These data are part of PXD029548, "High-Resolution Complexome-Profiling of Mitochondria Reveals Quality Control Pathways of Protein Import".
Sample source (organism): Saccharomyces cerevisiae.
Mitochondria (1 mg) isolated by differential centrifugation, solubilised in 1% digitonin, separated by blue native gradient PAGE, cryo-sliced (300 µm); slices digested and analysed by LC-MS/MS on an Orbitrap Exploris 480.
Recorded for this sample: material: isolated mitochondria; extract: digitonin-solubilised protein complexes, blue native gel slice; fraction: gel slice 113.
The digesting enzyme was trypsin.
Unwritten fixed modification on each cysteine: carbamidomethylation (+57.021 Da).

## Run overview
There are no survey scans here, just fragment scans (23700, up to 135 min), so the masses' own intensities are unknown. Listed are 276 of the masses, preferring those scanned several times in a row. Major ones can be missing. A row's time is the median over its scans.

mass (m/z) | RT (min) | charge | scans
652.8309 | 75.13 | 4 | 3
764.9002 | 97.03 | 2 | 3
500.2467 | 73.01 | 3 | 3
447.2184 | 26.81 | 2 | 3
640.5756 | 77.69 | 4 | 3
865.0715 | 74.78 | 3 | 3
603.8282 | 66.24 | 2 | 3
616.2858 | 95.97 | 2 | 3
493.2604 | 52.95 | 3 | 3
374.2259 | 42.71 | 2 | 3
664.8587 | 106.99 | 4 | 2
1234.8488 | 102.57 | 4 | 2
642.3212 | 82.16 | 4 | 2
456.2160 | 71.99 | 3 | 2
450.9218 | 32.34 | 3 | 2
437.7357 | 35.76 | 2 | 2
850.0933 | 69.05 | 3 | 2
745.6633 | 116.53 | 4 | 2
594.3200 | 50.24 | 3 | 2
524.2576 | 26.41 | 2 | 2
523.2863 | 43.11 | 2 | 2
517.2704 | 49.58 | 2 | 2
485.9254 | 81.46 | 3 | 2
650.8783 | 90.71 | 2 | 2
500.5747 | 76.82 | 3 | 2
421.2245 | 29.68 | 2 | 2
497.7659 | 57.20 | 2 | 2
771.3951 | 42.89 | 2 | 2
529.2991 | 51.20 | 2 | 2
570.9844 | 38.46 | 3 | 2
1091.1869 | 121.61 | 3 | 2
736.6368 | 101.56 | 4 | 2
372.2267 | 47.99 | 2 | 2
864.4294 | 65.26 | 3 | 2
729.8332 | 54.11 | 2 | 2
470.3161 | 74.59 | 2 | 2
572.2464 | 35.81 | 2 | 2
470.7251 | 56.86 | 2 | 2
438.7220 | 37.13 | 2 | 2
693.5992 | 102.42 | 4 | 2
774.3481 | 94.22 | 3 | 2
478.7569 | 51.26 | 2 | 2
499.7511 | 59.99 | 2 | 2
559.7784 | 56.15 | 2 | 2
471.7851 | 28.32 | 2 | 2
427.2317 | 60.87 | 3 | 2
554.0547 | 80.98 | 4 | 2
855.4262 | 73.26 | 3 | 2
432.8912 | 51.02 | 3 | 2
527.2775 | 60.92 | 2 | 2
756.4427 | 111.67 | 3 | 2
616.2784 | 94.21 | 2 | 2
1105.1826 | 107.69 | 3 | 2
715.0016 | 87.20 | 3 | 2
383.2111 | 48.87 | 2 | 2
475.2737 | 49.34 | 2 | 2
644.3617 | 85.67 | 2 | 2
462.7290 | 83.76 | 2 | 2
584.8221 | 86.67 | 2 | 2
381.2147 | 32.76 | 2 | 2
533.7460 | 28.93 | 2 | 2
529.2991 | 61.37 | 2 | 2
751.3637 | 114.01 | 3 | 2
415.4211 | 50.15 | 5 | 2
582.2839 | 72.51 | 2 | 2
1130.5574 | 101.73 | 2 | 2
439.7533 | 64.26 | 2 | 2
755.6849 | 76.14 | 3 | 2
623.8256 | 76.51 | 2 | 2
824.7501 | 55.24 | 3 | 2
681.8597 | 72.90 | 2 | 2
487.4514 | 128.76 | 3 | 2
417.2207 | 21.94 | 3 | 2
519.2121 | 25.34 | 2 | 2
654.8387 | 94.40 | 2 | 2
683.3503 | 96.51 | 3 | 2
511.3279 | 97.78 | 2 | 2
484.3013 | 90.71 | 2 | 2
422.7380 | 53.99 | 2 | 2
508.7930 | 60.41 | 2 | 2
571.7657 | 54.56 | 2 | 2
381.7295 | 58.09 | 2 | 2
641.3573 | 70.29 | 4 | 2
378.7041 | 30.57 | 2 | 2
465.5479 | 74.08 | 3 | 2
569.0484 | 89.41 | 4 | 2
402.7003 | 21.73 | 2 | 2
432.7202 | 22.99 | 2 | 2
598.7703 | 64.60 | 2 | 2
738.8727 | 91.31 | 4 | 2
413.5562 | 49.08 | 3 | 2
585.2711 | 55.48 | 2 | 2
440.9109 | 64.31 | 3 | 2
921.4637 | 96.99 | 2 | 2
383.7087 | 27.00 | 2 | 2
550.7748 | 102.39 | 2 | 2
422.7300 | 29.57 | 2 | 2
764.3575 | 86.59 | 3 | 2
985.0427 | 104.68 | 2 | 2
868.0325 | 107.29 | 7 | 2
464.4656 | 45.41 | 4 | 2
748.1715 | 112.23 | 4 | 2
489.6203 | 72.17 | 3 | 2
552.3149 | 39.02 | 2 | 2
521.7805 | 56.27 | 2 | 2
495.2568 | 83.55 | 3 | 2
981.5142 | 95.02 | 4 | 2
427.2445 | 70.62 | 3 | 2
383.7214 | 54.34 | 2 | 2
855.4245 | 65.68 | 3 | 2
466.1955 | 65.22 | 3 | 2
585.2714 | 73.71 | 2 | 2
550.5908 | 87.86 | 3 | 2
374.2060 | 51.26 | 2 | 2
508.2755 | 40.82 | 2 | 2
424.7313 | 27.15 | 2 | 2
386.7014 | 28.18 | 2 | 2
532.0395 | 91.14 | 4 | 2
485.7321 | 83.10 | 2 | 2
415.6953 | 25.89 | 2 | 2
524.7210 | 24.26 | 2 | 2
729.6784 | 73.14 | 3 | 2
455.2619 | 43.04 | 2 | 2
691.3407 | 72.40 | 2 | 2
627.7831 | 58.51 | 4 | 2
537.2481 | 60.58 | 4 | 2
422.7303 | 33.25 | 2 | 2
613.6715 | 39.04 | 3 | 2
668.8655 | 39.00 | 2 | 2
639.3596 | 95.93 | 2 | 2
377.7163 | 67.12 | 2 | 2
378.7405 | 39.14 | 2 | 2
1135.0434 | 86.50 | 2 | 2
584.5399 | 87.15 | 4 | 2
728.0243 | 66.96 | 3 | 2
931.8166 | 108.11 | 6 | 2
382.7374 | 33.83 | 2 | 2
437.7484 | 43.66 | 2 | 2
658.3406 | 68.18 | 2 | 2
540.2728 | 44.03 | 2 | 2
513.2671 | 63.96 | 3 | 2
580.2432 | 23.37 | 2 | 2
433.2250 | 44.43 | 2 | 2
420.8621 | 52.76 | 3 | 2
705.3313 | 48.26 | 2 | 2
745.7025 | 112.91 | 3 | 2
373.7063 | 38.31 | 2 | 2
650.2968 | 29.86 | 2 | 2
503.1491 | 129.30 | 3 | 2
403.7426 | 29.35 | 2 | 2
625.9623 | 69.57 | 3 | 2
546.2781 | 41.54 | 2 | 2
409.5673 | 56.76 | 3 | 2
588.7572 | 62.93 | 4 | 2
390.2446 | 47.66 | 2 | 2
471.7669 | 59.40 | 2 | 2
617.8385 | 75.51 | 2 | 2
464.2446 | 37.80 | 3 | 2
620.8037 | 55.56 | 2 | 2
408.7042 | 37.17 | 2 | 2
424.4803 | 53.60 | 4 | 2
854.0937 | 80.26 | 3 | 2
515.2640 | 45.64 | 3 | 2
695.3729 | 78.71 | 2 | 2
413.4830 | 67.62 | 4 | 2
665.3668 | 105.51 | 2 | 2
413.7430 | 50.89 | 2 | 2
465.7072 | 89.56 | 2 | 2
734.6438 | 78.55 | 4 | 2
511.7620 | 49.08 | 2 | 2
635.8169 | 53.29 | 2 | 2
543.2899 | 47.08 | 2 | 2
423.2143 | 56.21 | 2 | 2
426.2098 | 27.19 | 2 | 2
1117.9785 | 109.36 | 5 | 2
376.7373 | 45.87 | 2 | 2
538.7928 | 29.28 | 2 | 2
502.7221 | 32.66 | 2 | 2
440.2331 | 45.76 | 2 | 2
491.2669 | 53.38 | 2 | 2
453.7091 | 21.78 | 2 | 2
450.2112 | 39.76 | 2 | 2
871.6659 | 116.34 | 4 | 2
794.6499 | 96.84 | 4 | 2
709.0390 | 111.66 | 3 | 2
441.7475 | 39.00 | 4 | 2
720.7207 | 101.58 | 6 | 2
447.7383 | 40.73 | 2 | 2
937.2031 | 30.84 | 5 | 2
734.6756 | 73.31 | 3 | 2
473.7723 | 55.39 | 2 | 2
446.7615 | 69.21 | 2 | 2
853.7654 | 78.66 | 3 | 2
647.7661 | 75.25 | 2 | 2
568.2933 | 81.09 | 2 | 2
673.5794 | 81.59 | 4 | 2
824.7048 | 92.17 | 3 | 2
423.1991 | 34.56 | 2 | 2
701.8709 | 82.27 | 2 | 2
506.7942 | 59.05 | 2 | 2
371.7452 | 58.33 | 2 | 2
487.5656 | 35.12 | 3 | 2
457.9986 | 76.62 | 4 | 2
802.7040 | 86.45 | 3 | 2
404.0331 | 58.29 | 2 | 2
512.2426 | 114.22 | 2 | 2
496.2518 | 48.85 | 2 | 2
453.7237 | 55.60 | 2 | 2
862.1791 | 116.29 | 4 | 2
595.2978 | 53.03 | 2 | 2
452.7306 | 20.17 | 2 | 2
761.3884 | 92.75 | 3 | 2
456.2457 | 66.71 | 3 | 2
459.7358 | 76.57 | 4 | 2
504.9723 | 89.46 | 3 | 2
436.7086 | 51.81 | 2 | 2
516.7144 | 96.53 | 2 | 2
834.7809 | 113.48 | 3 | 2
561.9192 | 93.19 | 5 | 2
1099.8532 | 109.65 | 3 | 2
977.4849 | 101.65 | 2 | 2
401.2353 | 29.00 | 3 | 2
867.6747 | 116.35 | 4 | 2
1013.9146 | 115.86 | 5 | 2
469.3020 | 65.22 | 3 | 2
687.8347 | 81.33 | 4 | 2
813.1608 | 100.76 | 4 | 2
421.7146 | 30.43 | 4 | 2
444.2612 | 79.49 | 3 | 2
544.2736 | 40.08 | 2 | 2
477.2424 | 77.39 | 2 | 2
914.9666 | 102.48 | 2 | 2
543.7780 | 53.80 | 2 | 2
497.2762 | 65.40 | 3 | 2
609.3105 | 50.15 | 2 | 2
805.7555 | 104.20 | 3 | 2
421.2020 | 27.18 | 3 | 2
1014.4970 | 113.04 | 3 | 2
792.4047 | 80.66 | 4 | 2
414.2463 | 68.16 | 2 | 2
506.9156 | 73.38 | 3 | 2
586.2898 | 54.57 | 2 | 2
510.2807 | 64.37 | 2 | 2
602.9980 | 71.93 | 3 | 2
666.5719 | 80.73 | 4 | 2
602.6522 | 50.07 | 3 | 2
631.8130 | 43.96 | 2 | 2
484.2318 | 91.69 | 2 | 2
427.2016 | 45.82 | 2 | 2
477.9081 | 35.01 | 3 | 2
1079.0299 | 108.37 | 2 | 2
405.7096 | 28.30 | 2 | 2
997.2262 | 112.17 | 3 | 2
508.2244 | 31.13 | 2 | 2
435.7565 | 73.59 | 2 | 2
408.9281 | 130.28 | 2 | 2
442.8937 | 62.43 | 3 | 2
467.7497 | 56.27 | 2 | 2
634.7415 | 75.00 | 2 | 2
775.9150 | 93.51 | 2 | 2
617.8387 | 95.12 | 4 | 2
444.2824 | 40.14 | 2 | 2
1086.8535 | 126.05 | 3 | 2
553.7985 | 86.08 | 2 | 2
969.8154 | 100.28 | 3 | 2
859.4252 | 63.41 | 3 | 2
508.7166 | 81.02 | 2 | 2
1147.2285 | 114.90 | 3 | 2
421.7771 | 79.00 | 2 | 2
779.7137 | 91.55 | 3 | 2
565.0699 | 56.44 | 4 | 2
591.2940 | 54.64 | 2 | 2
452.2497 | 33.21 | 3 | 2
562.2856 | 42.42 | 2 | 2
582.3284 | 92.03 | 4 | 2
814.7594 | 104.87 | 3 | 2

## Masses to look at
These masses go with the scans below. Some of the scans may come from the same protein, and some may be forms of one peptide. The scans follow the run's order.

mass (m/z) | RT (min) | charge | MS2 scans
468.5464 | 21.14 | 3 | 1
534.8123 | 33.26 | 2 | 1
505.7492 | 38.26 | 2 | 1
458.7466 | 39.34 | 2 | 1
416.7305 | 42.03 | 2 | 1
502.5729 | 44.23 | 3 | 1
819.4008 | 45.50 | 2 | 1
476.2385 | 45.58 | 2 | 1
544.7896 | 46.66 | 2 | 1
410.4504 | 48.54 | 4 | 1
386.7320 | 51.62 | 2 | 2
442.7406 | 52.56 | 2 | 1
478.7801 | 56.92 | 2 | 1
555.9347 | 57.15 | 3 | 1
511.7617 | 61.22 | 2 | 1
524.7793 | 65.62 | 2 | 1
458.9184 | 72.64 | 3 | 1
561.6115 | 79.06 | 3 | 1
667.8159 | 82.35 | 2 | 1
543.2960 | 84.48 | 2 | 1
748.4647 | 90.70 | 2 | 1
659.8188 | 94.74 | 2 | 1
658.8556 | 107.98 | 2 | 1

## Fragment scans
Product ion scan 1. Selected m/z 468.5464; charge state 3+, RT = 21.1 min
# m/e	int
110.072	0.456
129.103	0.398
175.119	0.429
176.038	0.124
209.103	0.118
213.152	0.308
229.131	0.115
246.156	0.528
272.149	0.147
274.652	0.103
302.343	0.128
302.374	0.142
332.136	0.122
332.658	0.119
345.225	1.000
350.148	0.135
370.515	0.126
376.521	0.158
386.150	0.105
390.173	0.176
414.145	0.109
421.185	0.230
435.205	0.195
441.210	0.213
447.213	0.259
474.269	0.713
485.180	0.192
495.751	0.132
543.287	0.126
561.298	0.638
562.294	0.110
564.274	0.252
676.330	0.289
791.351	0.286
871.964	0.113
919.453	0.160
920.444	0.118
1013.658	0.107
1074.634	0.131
Ranking:
#1 (fo)-M(ox)THAKDDSEVAR [90%]
From: External NADH-ubiquinone oxidoreductase 1, mitochondrial (NDE1, P40215)
Assignments:
110.072: imm H
175.119: y1
176.038: b1
209.103: internal HA
229.131: y2-NH3
246.156: y2
272.149: y5-H2O++
345.225: y3
350.148: b3-CH4SO
376.521: y10+++
386.150: a3
414.145: b3
421.185: b4-CH4SO
447.213: prec-CH4SO+++
474.269: y4
485.180: b4
495.751: y9++
543.287: y5-H2O
561.298: y5
564.274: y10++
676.330: y6
791.351: y7
919.453: y8

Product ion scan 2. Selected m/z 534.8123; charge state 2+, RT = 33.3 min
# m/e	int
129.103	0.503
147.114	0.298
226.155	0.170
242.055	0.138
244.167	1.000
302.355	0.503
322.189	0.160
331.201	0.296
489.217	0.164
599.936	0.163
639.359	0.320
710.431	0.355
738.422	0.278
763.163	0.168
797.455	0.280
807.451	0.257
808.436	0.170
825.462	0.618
Ranking:
#1 RPSANLVSPK [90%]
From: Vacuolar cation-transporting ATPase YPK9 (YPK9, Q12697)
Assignments:
129.103: y1-H2O
147.114: y1
226.155: y2-H2O
244.167: y2
331.201: y3
639.359: b6
710.431: y7-H2O
738.422: b7
797.455: y8-H2O
807.451: b8-H2O
808.436: b8-NH3
825.462: b8

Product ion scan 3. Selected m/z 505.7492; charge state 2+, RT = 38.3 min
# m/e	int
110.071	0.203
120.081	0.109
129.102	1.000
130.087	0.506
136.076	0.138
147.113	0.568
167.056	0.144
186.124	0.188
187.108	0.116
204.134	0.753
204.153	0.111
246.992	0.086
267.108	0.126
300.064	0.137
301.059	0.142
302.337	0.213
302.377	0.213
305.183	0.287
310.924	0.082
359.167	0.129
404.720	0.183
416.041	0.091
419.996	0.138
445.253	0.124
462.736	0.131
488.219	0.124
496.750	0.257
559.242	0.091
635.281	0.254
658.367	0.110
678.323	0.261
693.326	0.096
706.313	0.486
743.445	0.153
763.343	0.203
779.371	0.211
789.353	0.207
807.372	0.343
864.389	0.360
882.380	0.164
Ranking: no reliable match

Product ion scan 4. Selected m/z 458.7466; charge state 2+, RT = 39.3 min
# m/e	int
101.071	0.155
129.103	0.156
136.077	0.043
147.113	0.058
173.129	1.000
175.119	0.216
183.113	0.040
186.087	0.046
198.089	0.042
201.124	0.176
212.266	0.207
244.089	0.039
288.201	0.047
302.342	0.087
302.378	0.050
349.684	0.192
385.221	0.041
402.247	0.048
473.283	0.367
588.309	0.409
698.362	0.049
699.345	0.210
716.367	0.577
Ranking:
#1 SLQDANIR [99%]
From: Vacuolar cation-transporting ATPase YPK9 (YPK9, Q12697)
Assignments:
101.071: imm Q
173.129: a2
175.119: y1
183.113: b2-H2O
186.087: internal AN
201.124: b2
288.201: y2
349.684: y6-H2O++
385.221: y3-NH3
402.247: y3
473.283: y4
588.309: y5
698.362: y6-H2O
699.345: y6-NH3
716.367: y6

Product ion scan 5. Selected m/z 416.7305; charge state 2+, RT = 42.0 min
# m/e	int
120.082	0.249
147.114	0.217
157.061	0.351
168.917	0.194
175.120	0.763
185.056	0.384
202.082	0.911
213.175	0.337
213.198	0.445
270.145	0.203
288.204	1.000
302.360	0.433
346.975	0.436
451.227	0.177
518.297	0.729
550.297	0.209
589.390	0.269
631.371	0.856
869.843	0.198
Ranking:
#1 SNLTEIR [75%]
From: Inner nuclear membrane protein SRC1 (SRC1, Q03707), if the peptide is right
Assignments:
175.120: y1
185.056: b2-NH3
202.082: b2
288.204: y2
518.297: y4
631.371: y5

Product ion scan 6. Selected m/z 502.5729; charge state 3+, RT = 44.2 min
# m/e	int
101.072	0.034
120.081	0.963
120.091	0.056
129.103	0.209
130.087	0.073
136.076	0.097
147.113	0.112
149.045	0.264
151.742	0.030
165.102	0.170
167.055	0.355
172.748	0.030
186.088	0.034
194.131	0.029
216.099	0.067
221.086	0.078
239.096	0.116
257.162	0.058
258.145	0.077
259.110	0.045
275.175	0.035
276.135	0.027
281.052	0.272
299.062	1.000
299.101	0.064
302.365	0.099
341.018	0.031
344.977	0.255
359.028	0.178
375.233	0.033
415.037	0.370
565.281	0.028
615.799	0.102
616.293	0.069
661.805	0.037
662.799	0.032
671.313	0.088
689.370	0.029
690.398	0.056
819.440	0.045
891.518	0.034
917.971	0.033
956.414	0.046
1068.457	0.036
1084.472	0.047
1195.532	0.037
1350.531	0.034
Ranking:
#1 FQTNYYREEQK [85%]
From: Uncharacterized protein YBR255C-A (YBR255C-A, Q3E776)
Assignments:
101.072: imm Q
120.081: imm F
129.103: y1-H2O
130.087: y1-NH3
136.076: imm Y
147.113: y1
257.162: y2-H2O
258.145: y2-NH3
259.110: b2-NH3
275.175: y2
276.135: b2
565.281: y8++
615.799: y9++
671.313: y10-NH3++
689.370: y5
956.414: b7-NH3
1084.472: b8-H2O

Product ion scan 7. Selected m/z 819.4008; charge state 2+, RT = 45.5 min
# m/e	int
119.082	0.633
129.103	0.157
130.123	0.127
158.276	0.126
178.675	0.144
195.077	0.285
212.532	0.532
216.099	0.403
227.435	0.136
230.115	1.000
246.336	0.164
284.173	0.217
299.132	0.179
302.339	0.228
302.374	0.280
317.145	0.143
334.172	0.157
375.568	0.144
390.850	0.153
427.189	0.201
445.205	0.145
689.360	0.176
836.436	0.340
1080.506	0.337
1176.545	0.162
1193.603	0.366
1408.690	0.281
Ranking:
#1 TQSQIEDFKYNHK [99%]
From: External NADH-ubiquinone oxidoreductase 1, mitochondrial (NDE1, P40215)
Assignments:
129.103: y1-H2O
216.099: internal QS
230.115: b2
284.173: y2
299.132: b3-H2O
317.145: b3
427.189: b4-H2O
445.205: b4
689.360: y5
836.436: y6
1080.506: y8
1193.603: y9
1408.690: y11

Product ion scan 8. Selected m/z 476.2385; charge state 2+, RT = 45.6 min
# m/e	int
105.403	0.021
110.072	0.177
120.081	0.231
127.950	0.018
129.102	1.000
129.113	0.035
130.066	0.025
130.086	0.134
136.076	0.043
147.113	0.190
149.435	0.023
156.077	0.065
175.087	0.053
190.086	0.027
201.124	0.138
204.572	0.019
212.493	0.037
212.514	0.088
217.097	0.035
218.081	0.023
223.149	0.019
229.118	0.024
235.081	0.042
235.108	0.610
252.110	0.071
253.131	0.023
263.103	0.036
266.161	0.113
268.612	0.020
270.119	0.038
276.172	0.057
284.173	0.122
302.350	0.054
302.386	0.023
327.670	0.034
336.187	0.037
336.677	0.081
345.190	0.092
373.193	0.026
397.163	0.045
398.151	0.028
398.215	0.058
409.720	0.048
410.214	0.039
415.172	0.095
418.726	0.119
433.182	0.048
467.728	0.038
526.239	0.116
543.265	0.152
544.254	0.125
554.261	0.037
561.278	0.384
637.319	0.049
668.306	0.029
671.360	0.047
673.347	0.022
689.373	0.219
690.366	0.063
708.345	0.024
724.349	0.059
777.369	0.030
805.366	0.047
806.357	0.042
Ranking:
#1 DFKYNHK [99%]
From: External NADH-ubiquinone oxidoreductase 1, mitochondrial (NDE1, P40215)
Assignments:
110.072: imm H
120.081: imm F
129.102: y1-H2O
130.086: y1-NH3
136.076: imm Y
147.113: y1
235.108: a2
252.110: internal NH
263.103: b2
266.161: y2-H2O
276.172: internal FK
284.173: y2
336.677: y5-NH3++
345.190: y5++
398.215: y3
410.214: y6-NH3++
415.172: internal YNH
418.726: y6++
467.728: prec-NH3++
543.265: y4-H2O
544.254: y4-NH3
554.261: b4
561.278: y4
668.306: b5
689.373: y5
777.369: a6
805.366: b6

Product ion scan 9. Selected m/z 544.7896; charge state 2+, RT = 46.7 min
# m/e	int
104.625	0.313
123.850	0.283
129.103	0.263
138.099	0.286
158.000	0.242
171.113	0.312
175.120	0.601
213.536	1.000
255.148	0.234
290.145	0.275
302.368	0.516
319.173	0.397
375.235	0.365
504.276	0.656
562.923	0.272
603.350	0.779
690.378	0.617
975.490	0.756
Ranking:
#1 LGNNSVESLR [99%]
From: Vacuolar cation-transporting ATPase YPK9 (YPK9, Q12697)
Assignments:
171.113: b2
175.120: y1
375.235: y3
504.276: y4
603.350: y5
690.378: y6
975.490: y9

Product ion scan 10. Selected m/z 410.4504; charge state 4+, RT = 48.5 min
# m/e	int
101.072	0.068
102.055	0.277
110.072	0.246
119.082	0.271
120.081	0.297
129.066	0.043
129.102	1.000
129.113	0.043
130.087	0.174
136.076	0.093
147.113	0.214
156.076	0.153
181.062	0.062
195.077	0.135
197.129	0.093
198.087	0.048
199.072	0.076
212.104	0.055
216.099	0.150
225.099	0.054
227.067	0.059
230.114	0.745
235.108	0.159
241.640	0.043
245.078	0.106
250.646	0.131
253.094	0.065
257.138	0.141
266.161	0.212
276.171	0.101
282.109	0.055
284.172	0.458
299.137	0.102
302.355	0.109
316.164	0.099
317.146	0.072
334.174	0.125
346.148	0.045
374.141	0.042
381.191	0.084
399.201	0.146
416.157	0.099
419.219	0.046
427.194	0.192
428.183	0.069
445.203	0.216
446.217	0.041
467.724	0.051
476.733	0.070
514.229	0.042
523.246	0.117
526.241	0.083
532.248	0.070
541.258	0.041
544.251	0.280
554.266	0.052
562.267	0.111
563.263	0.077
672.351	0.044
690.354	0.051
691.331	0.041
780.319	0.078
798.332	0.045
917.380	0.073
Against scan 7, the neutral mass is about 0.99 Da heavier. Recurring here: that scan's b2, b3, b4 and y2. Shifted by that mass: scan 7's y5 to 690.354.
Ranking:
#1 TQSQIEDFKYN(deam)HK [99%]
From: External NADH-ubiquinone oxidoreductase 1, mitochondrial (NDE1, P40215)
Assignments:
101.072: imm Q
102.055: imm E
110.072: imm H
120.081: imm F
129.102: y1-H2O
130.087: y1-NH3
136.076: imm Y
147.113: y1
198.087: internal QS-H2O
212.104: b2-H2O
216.099: internal QS
225.099: internal N(deam)H-CO
227.067: internal ED-H2O
230.114: b2
245.078: internal ED
253.094: internal N(deam)H
266.161: y2-H2O
276.171: internal FK
284.172: y2
299.137: b3-H2O
317.146: b3
381.191: y3-H2O
399.201: y3
416.157: internal YN(deam)H
419.219: y6++
427.194: b4-H2O
428.183: b4-NH3
445.203: b4
467.724: y7-H2O++
476.733: y7++
532.248: y8-H2O++
541.258: y8++
544.251: y4-H2O
554.266: internal DFKY
562.267: y4
690.354: y5

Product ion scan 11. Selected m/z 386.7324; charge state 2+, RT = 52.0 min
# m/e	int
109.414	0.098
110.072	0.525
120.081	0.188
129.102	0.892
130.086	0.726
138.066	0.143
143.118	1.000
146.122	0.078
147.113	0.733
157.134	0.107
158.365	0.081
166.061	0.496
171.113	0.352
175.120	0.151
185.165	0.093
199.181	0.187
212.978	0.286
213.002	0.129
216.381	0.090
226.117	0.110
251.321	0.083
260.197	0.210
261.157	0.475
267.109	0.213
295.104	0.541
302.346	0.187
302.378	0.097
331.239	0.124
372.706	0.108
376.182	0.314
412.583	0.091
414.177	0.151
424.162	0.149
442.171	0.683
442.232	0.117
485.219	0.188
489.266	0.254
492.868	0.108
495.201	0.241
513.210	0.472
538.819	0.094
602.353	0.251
Ranking:
#1 GLLIDNK [95%]
From: External NADH-ubiquinone oxidoreductase 1, mitochondrial (NDE1, P40215)
Assignments:
129.102: y1-H2O
130.086: y1-NH3
143.118: a2
147.113: y1
171.113: b2
261.157: y2
376.182: y3
489.266: y4
602.353: y5

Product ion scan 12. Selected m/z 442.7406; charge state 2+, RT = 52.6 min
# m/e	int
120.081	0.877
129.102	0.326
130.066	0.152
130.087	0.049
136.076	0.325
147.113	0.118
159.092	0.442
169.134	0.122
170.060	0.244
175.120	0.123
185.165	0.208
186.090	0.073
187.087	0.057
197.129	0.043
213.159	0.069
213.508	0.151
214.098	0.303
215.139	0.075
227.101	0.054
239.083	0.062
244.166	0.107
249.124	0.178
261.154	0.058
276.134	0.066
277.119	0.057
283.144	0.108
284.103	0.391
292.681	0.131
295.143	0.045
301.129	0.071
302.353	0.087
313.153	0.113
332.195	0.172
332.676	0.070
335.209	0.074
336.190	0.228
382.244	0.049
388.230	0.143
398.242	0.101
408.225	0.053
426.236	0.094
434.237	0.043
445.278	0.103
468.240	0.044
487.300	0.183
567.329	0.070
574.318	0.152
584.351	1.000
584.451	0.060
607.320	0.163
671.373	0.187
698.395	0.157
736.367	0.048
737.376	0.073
Ranking:
#1 WNPVVNR [99%]
From: Cytochrome c oxidase subunit 13, mitochondrial (COX13, P32799)
Assignments:
159.092: imm W
175.120: y1
284.103: b2-NH3
292.681: y5++
301.129: b2
388.230: y3
487.300: y4
567.329: y5-NH3
584.351: y5
698.395: y6

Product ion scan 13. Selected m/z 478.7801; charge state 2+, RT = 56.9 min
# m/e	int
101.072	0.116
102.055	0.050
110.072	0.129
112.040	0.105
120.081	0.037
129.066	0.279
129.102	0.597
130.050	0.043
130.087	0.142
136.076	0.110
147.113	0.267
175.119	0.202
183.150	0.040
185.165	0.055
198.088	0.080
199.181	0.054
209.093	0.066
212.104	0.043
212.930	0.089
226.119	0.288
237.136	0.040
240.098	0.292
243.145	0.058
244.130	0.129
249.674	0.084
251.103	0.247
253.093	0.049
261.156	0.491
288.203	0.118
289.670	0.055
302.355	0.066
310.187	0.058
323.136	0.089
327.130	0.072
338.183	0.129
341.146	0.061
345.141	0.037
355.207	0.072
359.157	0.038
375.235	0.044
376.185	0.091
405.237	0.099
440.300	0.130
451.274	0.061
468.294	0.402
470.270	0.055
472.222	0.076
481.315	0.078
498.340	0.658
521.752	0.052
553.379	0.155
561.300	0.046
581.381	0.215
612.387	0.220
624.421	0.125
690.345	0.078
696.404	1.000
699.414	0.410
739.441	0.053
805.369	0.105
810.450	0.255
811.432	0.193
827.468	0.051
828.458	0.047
Against scan 11, the neutral mass is about 184.10 Da heavier. Recurring here: that scan's y1, y2 and y3. Shifted by that mass: that scan's b2 to 355.207 (b3 here).
Ranking:
#1 (fo)-RGLLIDNK [80%]
From: External NADH-ubiquinone oxidoreductase 1, mitochondrial (NDE1, P40215), if the peptide is right
Assignments:
129.102: y1-H2O
130.087: y1-NH3
147.113: y1
243.145: y2-H2O
244.130: y2-NH3
261.156: y2
338.183: b3-NH3
355.207: b3
359.157: y3-NH3
376.185: y3
440.300: a4
451.274: b4-NH3
468.294: b4
470.270: prec-NH3++
553.379: a5
581.381: b5
696.404: b6
810.450: b7

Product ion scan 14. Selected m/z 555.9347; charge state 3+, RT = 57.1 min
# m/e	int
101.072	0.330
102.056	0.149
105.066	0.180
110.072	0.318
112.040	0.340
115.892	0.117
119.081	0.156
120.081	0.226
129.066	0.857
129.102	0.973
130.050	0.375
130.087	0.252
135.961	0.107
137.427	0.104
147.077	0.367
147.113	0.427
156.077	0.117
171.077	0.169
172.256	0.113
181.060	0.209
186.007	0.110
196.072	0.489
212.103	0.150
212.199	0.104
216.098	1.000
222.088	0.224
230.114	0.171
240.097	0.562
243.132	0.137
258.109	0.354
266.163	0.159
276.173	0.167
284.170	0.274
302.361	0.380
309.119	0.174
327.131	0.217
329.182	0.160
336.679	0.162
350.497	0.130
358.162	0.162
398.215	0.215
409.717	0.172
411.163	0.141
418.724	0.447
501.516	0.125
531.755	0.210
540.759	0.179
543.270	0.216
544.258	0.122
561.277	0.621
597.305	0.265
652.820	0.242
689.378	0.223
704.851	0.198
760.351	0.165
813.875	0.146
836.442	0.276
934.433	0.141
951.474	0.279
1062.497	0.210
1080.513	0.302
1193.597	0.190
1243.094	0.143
Compared with scan 7, this peptide measures about 28.00 Da heavier. Shared peaks include that scan's y2, y6, y8 and y9. Moved by the same mass: scan 7's b2 to 258.109.
Ranking:
#1 (fo)-TQSQIEDFKYNHK [90%]
From: External NADH-ubiquinone oxidoreductase 1, mitochondrial (NDE1, P40215)
Assignments:
101.072: imm Q
102.056: a1
110.072: imm H
120.081: imm F
129.102: y1-H2O
130.050: b1
130.087: y1-NH3
147.113: y1
216.098: internal QS
230.114: a2
240.097: b2-H2O
258.109: b2
266.163: y2-H2O
276.173: internal FK
284.170: y2
327.131: b3-H2O
329.182: internal SQI
336.679: y5-NH3++
358.162: internal IED
398.215: y3
418.724: y6++
531.755: y8-H2O++
540.759: y8++
543.270: y4-H2O
544.258: y4-NH3
561.277: y4
597.305: y9++
652.820: y10-NH3++
689.378: y5
704.851: y11++
760.351: b12++
836.442: y6
934.433: y7-NH3
951.474: y7
1062.497: y8-H2O
1080.513: y8
1193.597: y9

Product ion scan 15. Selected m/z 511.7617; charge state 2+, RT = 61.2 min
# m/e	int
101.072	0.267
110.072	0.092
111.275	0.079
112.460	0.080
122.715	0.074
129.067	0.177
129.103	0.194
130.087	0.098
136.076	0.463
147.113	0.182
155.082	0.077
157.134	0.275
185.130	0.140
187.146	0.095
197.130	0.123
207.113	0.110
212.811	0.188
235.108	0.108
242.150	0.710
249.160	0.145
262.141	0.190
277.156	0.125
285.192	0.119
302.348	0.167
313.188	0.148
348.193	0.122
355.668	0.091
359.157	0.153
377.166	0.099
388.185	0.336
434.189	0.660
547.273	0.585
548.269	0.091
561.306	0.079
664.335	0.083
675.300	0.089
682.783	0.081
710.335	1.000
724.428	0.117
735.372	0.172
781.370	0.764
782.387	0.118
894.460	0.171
Ranking:
#1 GALAYIGS(fo)DK [90%]
From: External NADH-ubiquinone oxidoreductase 1, mitochondrial (NDE1, P40215)
Assignments:
101.072: a2
129.067: b2
129.103: y1-H2O
130.087: y1-NH3
136.076: imm Y
147.113: y1
157.134: internal AL-CO
185.130: internal AL
207.113: internal AY-CO
235.108: internal AY
242.150: b3
249.160: internal YI-CO
262.141: y2
277.156: internal YI
285.192: a4
313.188: b4
348.193: internal LAY
355.668: y6++
359.157: y3-H2O
377.166: y3
434.189: y4
547.273: y5
710.335: y6
781.370: y7
894.460: y8

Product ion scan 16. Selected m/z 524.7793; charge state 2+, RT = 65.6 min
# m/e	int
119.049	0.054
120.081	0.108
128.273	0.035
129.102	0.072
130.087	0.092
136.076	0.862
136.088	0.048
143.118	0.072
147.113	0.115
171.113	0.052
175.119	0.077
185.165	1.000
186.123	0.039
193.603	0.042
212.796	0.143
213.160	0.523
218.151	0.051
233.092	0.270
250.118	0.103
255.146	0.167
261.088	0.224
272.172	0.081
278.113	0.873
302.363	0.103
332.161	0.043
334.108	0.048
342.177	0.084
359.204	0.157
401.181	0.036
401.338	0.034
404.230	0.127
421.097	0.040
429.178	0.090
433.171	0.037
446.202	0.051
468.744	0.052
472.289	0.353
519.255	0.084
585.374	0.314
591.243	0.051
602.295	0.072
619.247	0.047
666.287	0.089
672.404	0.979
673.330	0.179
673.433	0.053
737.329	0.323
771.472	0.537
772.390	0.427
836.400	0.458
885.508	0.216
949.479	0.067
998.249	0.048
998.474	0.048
Ranking:
#1 VLVAM(ox)DWAK [99%]
From: External NADH-ubiquinone oxidoreductase 1, mitochondrial (NDE1, P40215)
Assignments:
129.102: y1-H2O
130.087: y1-NH3
147.113: y1
185.165: a2
213.160: b2
218.151: y2
334.108: internal AM(ox)D
404.230: y3
519.255: y4
602.295: y5-CH4SO
666.287: y5
673.330: y6-CH4SO
737.329: y6
836.400: y7
949.479: y8
Probable second peptide in the scan: YNVSIISPR, 2+, precursor 524.79. Ions: y1 175.119, y2 272.172, b2 278.113, y3 359.204, y4 472.289, y5 585.374, y6 672.404, y7 771.472

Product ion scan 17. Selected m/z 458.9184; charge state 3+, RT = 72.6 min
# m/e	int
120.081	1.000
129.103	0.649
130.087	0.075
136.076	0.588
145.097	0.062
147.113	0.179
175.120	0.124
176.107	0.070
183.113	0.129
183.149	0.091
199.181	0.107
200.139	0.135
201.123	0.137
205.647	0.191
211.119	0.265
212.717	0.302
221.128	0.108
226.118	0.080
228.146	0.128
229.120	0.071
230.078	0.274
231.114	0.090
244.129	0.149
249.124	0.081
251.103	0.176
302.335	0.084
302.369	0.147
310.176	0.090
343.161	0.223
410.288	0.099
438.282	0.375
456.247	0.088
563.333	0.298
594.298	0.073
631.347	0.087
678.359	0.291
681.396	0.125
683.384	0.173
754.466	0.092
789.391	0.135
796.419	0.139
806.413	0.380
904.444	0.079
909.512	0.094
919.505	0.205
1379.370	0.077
Ranking:
#1 LDNLLQDYRPK [99%]
From: Inner nuclear membrane protein SRC1 (SRC1, Q03707)
Assignments:
129.103: y1-H2O
130.087: y1-NH3
136.076: imm Y
147.113: y1
201.123: a2
229.120: b2
343.161: b3
456.247: b4
563.333: y4
678.359: y5
789.391: y6-NH3
806.413: y6
919.505: y7

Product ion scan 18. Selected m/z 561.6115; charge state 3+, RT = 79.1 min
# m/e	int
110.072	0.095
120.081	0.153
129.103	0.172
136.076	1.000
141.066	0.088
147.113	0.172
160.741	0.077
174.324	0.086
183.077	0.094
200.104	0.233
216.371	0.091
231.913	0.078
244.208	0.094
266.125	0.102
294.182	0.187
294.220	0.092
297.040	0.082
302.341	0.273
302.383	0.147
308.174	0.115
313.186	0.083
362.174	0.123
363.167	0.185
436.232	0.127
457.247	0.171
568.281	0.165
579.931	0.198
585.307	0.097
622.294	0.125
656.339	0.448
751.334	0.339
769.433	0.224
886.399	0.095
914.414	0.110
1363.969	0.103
Ranking:
#1 VAHQEGEYLAQYFK [99%]
From: External NADH-ubiquinone oxidoreductase 1, mitochondrial (NDE1, P40215)
Assignments:
110.072: imm H
120.081: imm F
129.103: y1-H2O
136.076: imm Y
147.113: y1
200.104: internal AQ
266.125: internal HQ
294.182: y2
308.174: b3
313.186: internal LAQ
363.167: internal AQY
436.232: b4
457.247: y3
568.281: y4-NH3
585.307: y4
622.294: b6
656.339: y5
751.334: b7
769.433: y6
914.414: b8

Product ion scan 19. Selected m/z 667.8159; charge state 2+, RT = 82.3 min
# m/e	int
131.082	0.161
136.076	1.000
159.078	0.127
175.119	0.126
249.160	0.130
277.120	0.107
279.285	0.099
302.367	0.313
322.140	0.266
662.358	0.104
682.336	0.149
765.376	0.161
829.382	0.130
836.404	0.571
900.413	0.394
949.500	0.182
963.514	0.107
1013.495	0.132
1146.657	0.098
Ranking:
#1 SAYLAM(ox)CLSFR [99%]
From: External NADH-ubiquinone oxidoreductase 1, mitochondrial (NDE1, P40215)
Assignments:
131.082: a2
136.076: imm Y
159.078: b2
175.119: y1
322.140: b3
682.336: y5
765.376: y6-CH4SO
829.382: y6
900.413: y7
949.500: y8-CH4SO
1013.495: y8

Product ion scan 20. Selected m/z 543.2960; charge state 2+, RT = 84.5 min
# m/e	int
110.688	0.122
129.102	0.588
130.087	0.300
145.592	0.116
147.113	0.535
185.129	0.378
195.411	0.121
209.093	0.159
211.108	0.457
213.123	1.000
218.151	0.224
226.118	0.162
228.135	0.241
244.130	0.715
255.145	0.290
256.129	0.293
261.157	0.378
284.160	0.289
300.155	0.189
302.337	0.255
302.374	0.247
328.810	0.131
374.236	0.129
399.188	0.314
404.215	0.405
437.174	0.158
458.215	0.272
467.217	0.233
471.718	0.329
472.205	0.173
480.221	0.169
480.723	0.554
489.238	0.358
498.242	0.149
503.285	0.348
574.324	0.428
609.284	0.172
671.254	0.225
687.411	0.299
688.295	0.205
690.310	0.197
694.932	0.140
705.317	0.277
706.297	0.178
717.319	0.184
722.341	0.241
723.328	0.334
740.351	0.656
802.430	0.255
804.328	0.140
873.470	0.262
Ranking:
#1 (fo)-AIADLAVGEAK [85%]
From: External NADH-ubiquinone oxidoreductase 1, mitochondrial (NDE1, P40215)
Assignments:
129.102: y1-H2O
130.087: y1-NH3
147.113: y1
185.129: a2
213.123: b2
218.151: y2
228.135: internal AVG
284.160: b3
300.155: internal IAD
399.188: b4
404.215: y4
503.285: y5
574.324: y6
687.411: y7
802.430: y8
873.470: y9

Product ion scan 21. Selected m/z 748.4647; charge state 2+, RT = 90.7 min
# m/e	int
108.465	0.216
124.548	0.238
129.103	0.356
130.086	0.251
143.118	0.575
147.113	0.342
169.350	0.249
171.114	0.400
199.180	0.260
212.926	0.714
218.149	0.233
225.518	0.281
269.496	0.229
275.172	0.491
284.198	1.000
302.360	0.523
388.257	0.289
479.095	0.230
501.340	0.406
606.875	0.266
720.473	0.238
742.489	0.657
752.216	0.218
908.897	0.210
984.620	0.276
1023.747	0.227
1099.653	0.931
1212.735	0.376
Against scan 11, the neutral mass is about 723.46 Da heavier. The peaks in common include scan 11's b2 and y1. Shifted by that mass: scan 11's y2 to 984.620 (y9 here), y3 to 1099.653 (y10 here), y4 to 1212.735 (y11 here).
Ranking:
#1 GLLIDNKLQLLGAK [99%]
From: External NADH-ubiquinone oxidoreductase 1, mitochondrial (NDE1, P40215)
Assignments:
129.103: y1-H2O
130.086: y1-NH3
143.118: a2
147.113: y1
171.114: b2
218.149: y2
275.172: y3
284.198: b3
388.257: y4
501.340: y5
606.875: y11++
742.489: y7
984.620: y9
1099.653: y10
1212.735: y11

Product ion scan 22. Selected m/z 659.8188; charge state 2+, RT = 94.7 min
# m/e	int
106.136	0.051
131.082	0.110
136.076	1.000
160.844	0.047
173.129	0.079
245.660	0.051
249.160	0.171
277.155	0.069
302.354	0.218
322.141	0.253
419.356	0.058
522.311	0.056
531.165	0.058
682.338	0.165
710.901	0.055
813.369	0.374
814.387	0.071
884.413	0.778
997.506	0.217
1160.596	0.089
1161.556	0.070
Relative to scan 19, the neutral mass is about 15.99 Da lighter. Shared peaks include that scan's b3 and y5. Moved by the same mass: scan 19's y6 to 813.369, y7 to 884.413, y8 to 997.506.
Ranking:
#1 SAYLAMCLSFR [99%]
From: External NADH-ubiquinone oxidoreductase 1, mitochondrial (NDE1, P40215)
Assignments:
131.082: a2
136.076: imm Y
249.160: internal YL-CO
277.155: internal YL
322.141: b3
522.311: y4
682.338: y5
813.369: y6
884.413: y7
997.506: y8

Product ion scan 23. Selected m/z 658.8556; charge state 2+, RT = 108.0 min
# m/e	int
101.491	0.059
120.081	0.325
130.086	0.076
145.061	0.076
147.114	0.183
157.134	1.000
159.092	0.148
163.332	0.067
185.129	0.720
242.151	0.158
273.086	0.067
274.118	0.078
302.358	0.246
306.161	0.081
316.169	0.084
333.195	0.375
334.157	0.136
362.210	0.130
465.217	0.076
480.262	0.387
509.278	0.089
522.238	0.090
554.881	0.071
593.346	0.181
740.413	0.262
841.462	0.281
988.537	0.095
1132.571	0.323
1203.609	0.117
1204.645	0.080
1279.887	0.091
Ranking:
#1 LAGSFTFLFWK [99%]
From: External NADH-ubiquinone oxidoreductase 1, mitochondrial (NDE1, P40215)
Assignments:
120.081: imm F
130.086: y1-NH3
145.061: internal GS
147.114: y1
157.134: a2
159.092: imm W
185.129: b2
242.151: b3
306.161: internal FW-CO
316.169: y2-NH3
333.195: y2
334.157: internal FW
362.210: internal TFL
480.262: y3
509.278: internal FTFL
593.346: y4
740.413: y5
841.462: y6
988.537: y7
1132.571: y9
1203.609: y10

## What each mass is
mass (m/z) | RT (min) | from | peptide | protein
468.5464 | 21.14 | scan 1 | (fo)-M(ox)THAKDDSEVAR | NDE1
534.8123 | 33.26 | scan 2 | RPSANLVSPK | YPK9
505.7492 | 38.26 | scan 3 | unknown | -
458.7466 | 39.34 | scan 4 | SLQDANIR | YPK9
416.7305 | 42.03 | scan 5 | SNLTEIR (uncertain) | SRC1, if the peptide is right
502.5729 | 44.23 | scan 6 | FQTNYYREEQK | YBR255C-A
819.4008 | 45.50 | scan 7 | TQSQIEDFKYNHK | NDE1
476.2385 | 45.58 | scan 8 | DFKYNHK | NDE1
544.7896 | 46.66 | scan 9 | LGNNSVESLR | YPK9
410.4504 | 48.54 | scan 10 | TQSQIEDFKYN(deam)HK | NDE1
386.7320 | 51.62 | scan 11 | GLLIDNK | NDE1
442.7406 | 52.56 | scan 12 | WNPVVNR | COX13
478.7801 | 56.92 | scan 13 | (fo)-RGLLIDNK (uncertain) | NDE1, if the peptide is right
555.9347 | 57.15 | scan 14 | (fo)-TQSQIEDFKYNHK | NDE1
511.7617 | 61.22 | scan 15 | GALAYIGS(fo)DK | NDE1
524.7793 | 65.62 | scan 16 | VLVAM(ox)DWAK | NDE1
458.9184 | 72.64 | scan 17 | LDNLLQDYRPK | SRC1
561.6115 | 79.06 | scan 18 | VAHQEGEYLAQYFK | NDE1
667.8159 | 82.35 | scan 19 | SAYLAM(ox)CLSFR | NDE1
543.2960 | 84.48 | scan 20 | (fo)-AIADLAVGEAK | NDE1
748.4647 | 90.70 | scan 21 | GLLIDNKLQLLGAK | NDE1
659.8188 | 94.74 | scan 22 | SAYLAMCLSFR | NDE1
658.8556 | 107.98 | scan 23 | LAGSFTFLFWK | NDE1

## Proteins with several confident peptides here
- Scans 1, 7, 8, 10, 11, 14, 15, 16, 18, 19, 20, 21, 22 and 23: 11 peptides of External NADH-ubiquinone oxidoreductase 1, mitochondrial (NDE1, P40215). These scans cover residues 404-417, 438-451, 463-474, 482-515, 518-539 and 542-550 of its 560 residues. Scan 13 may belong here too.
- Scans 2, 4 and 9: 3 peptides of Vacuolar cation-transporting ATPase YPK9 (YPK9, Q12697). These scans cover residues 1041-1048, 1113-1122 and 1300-1309 of its 1472 residues.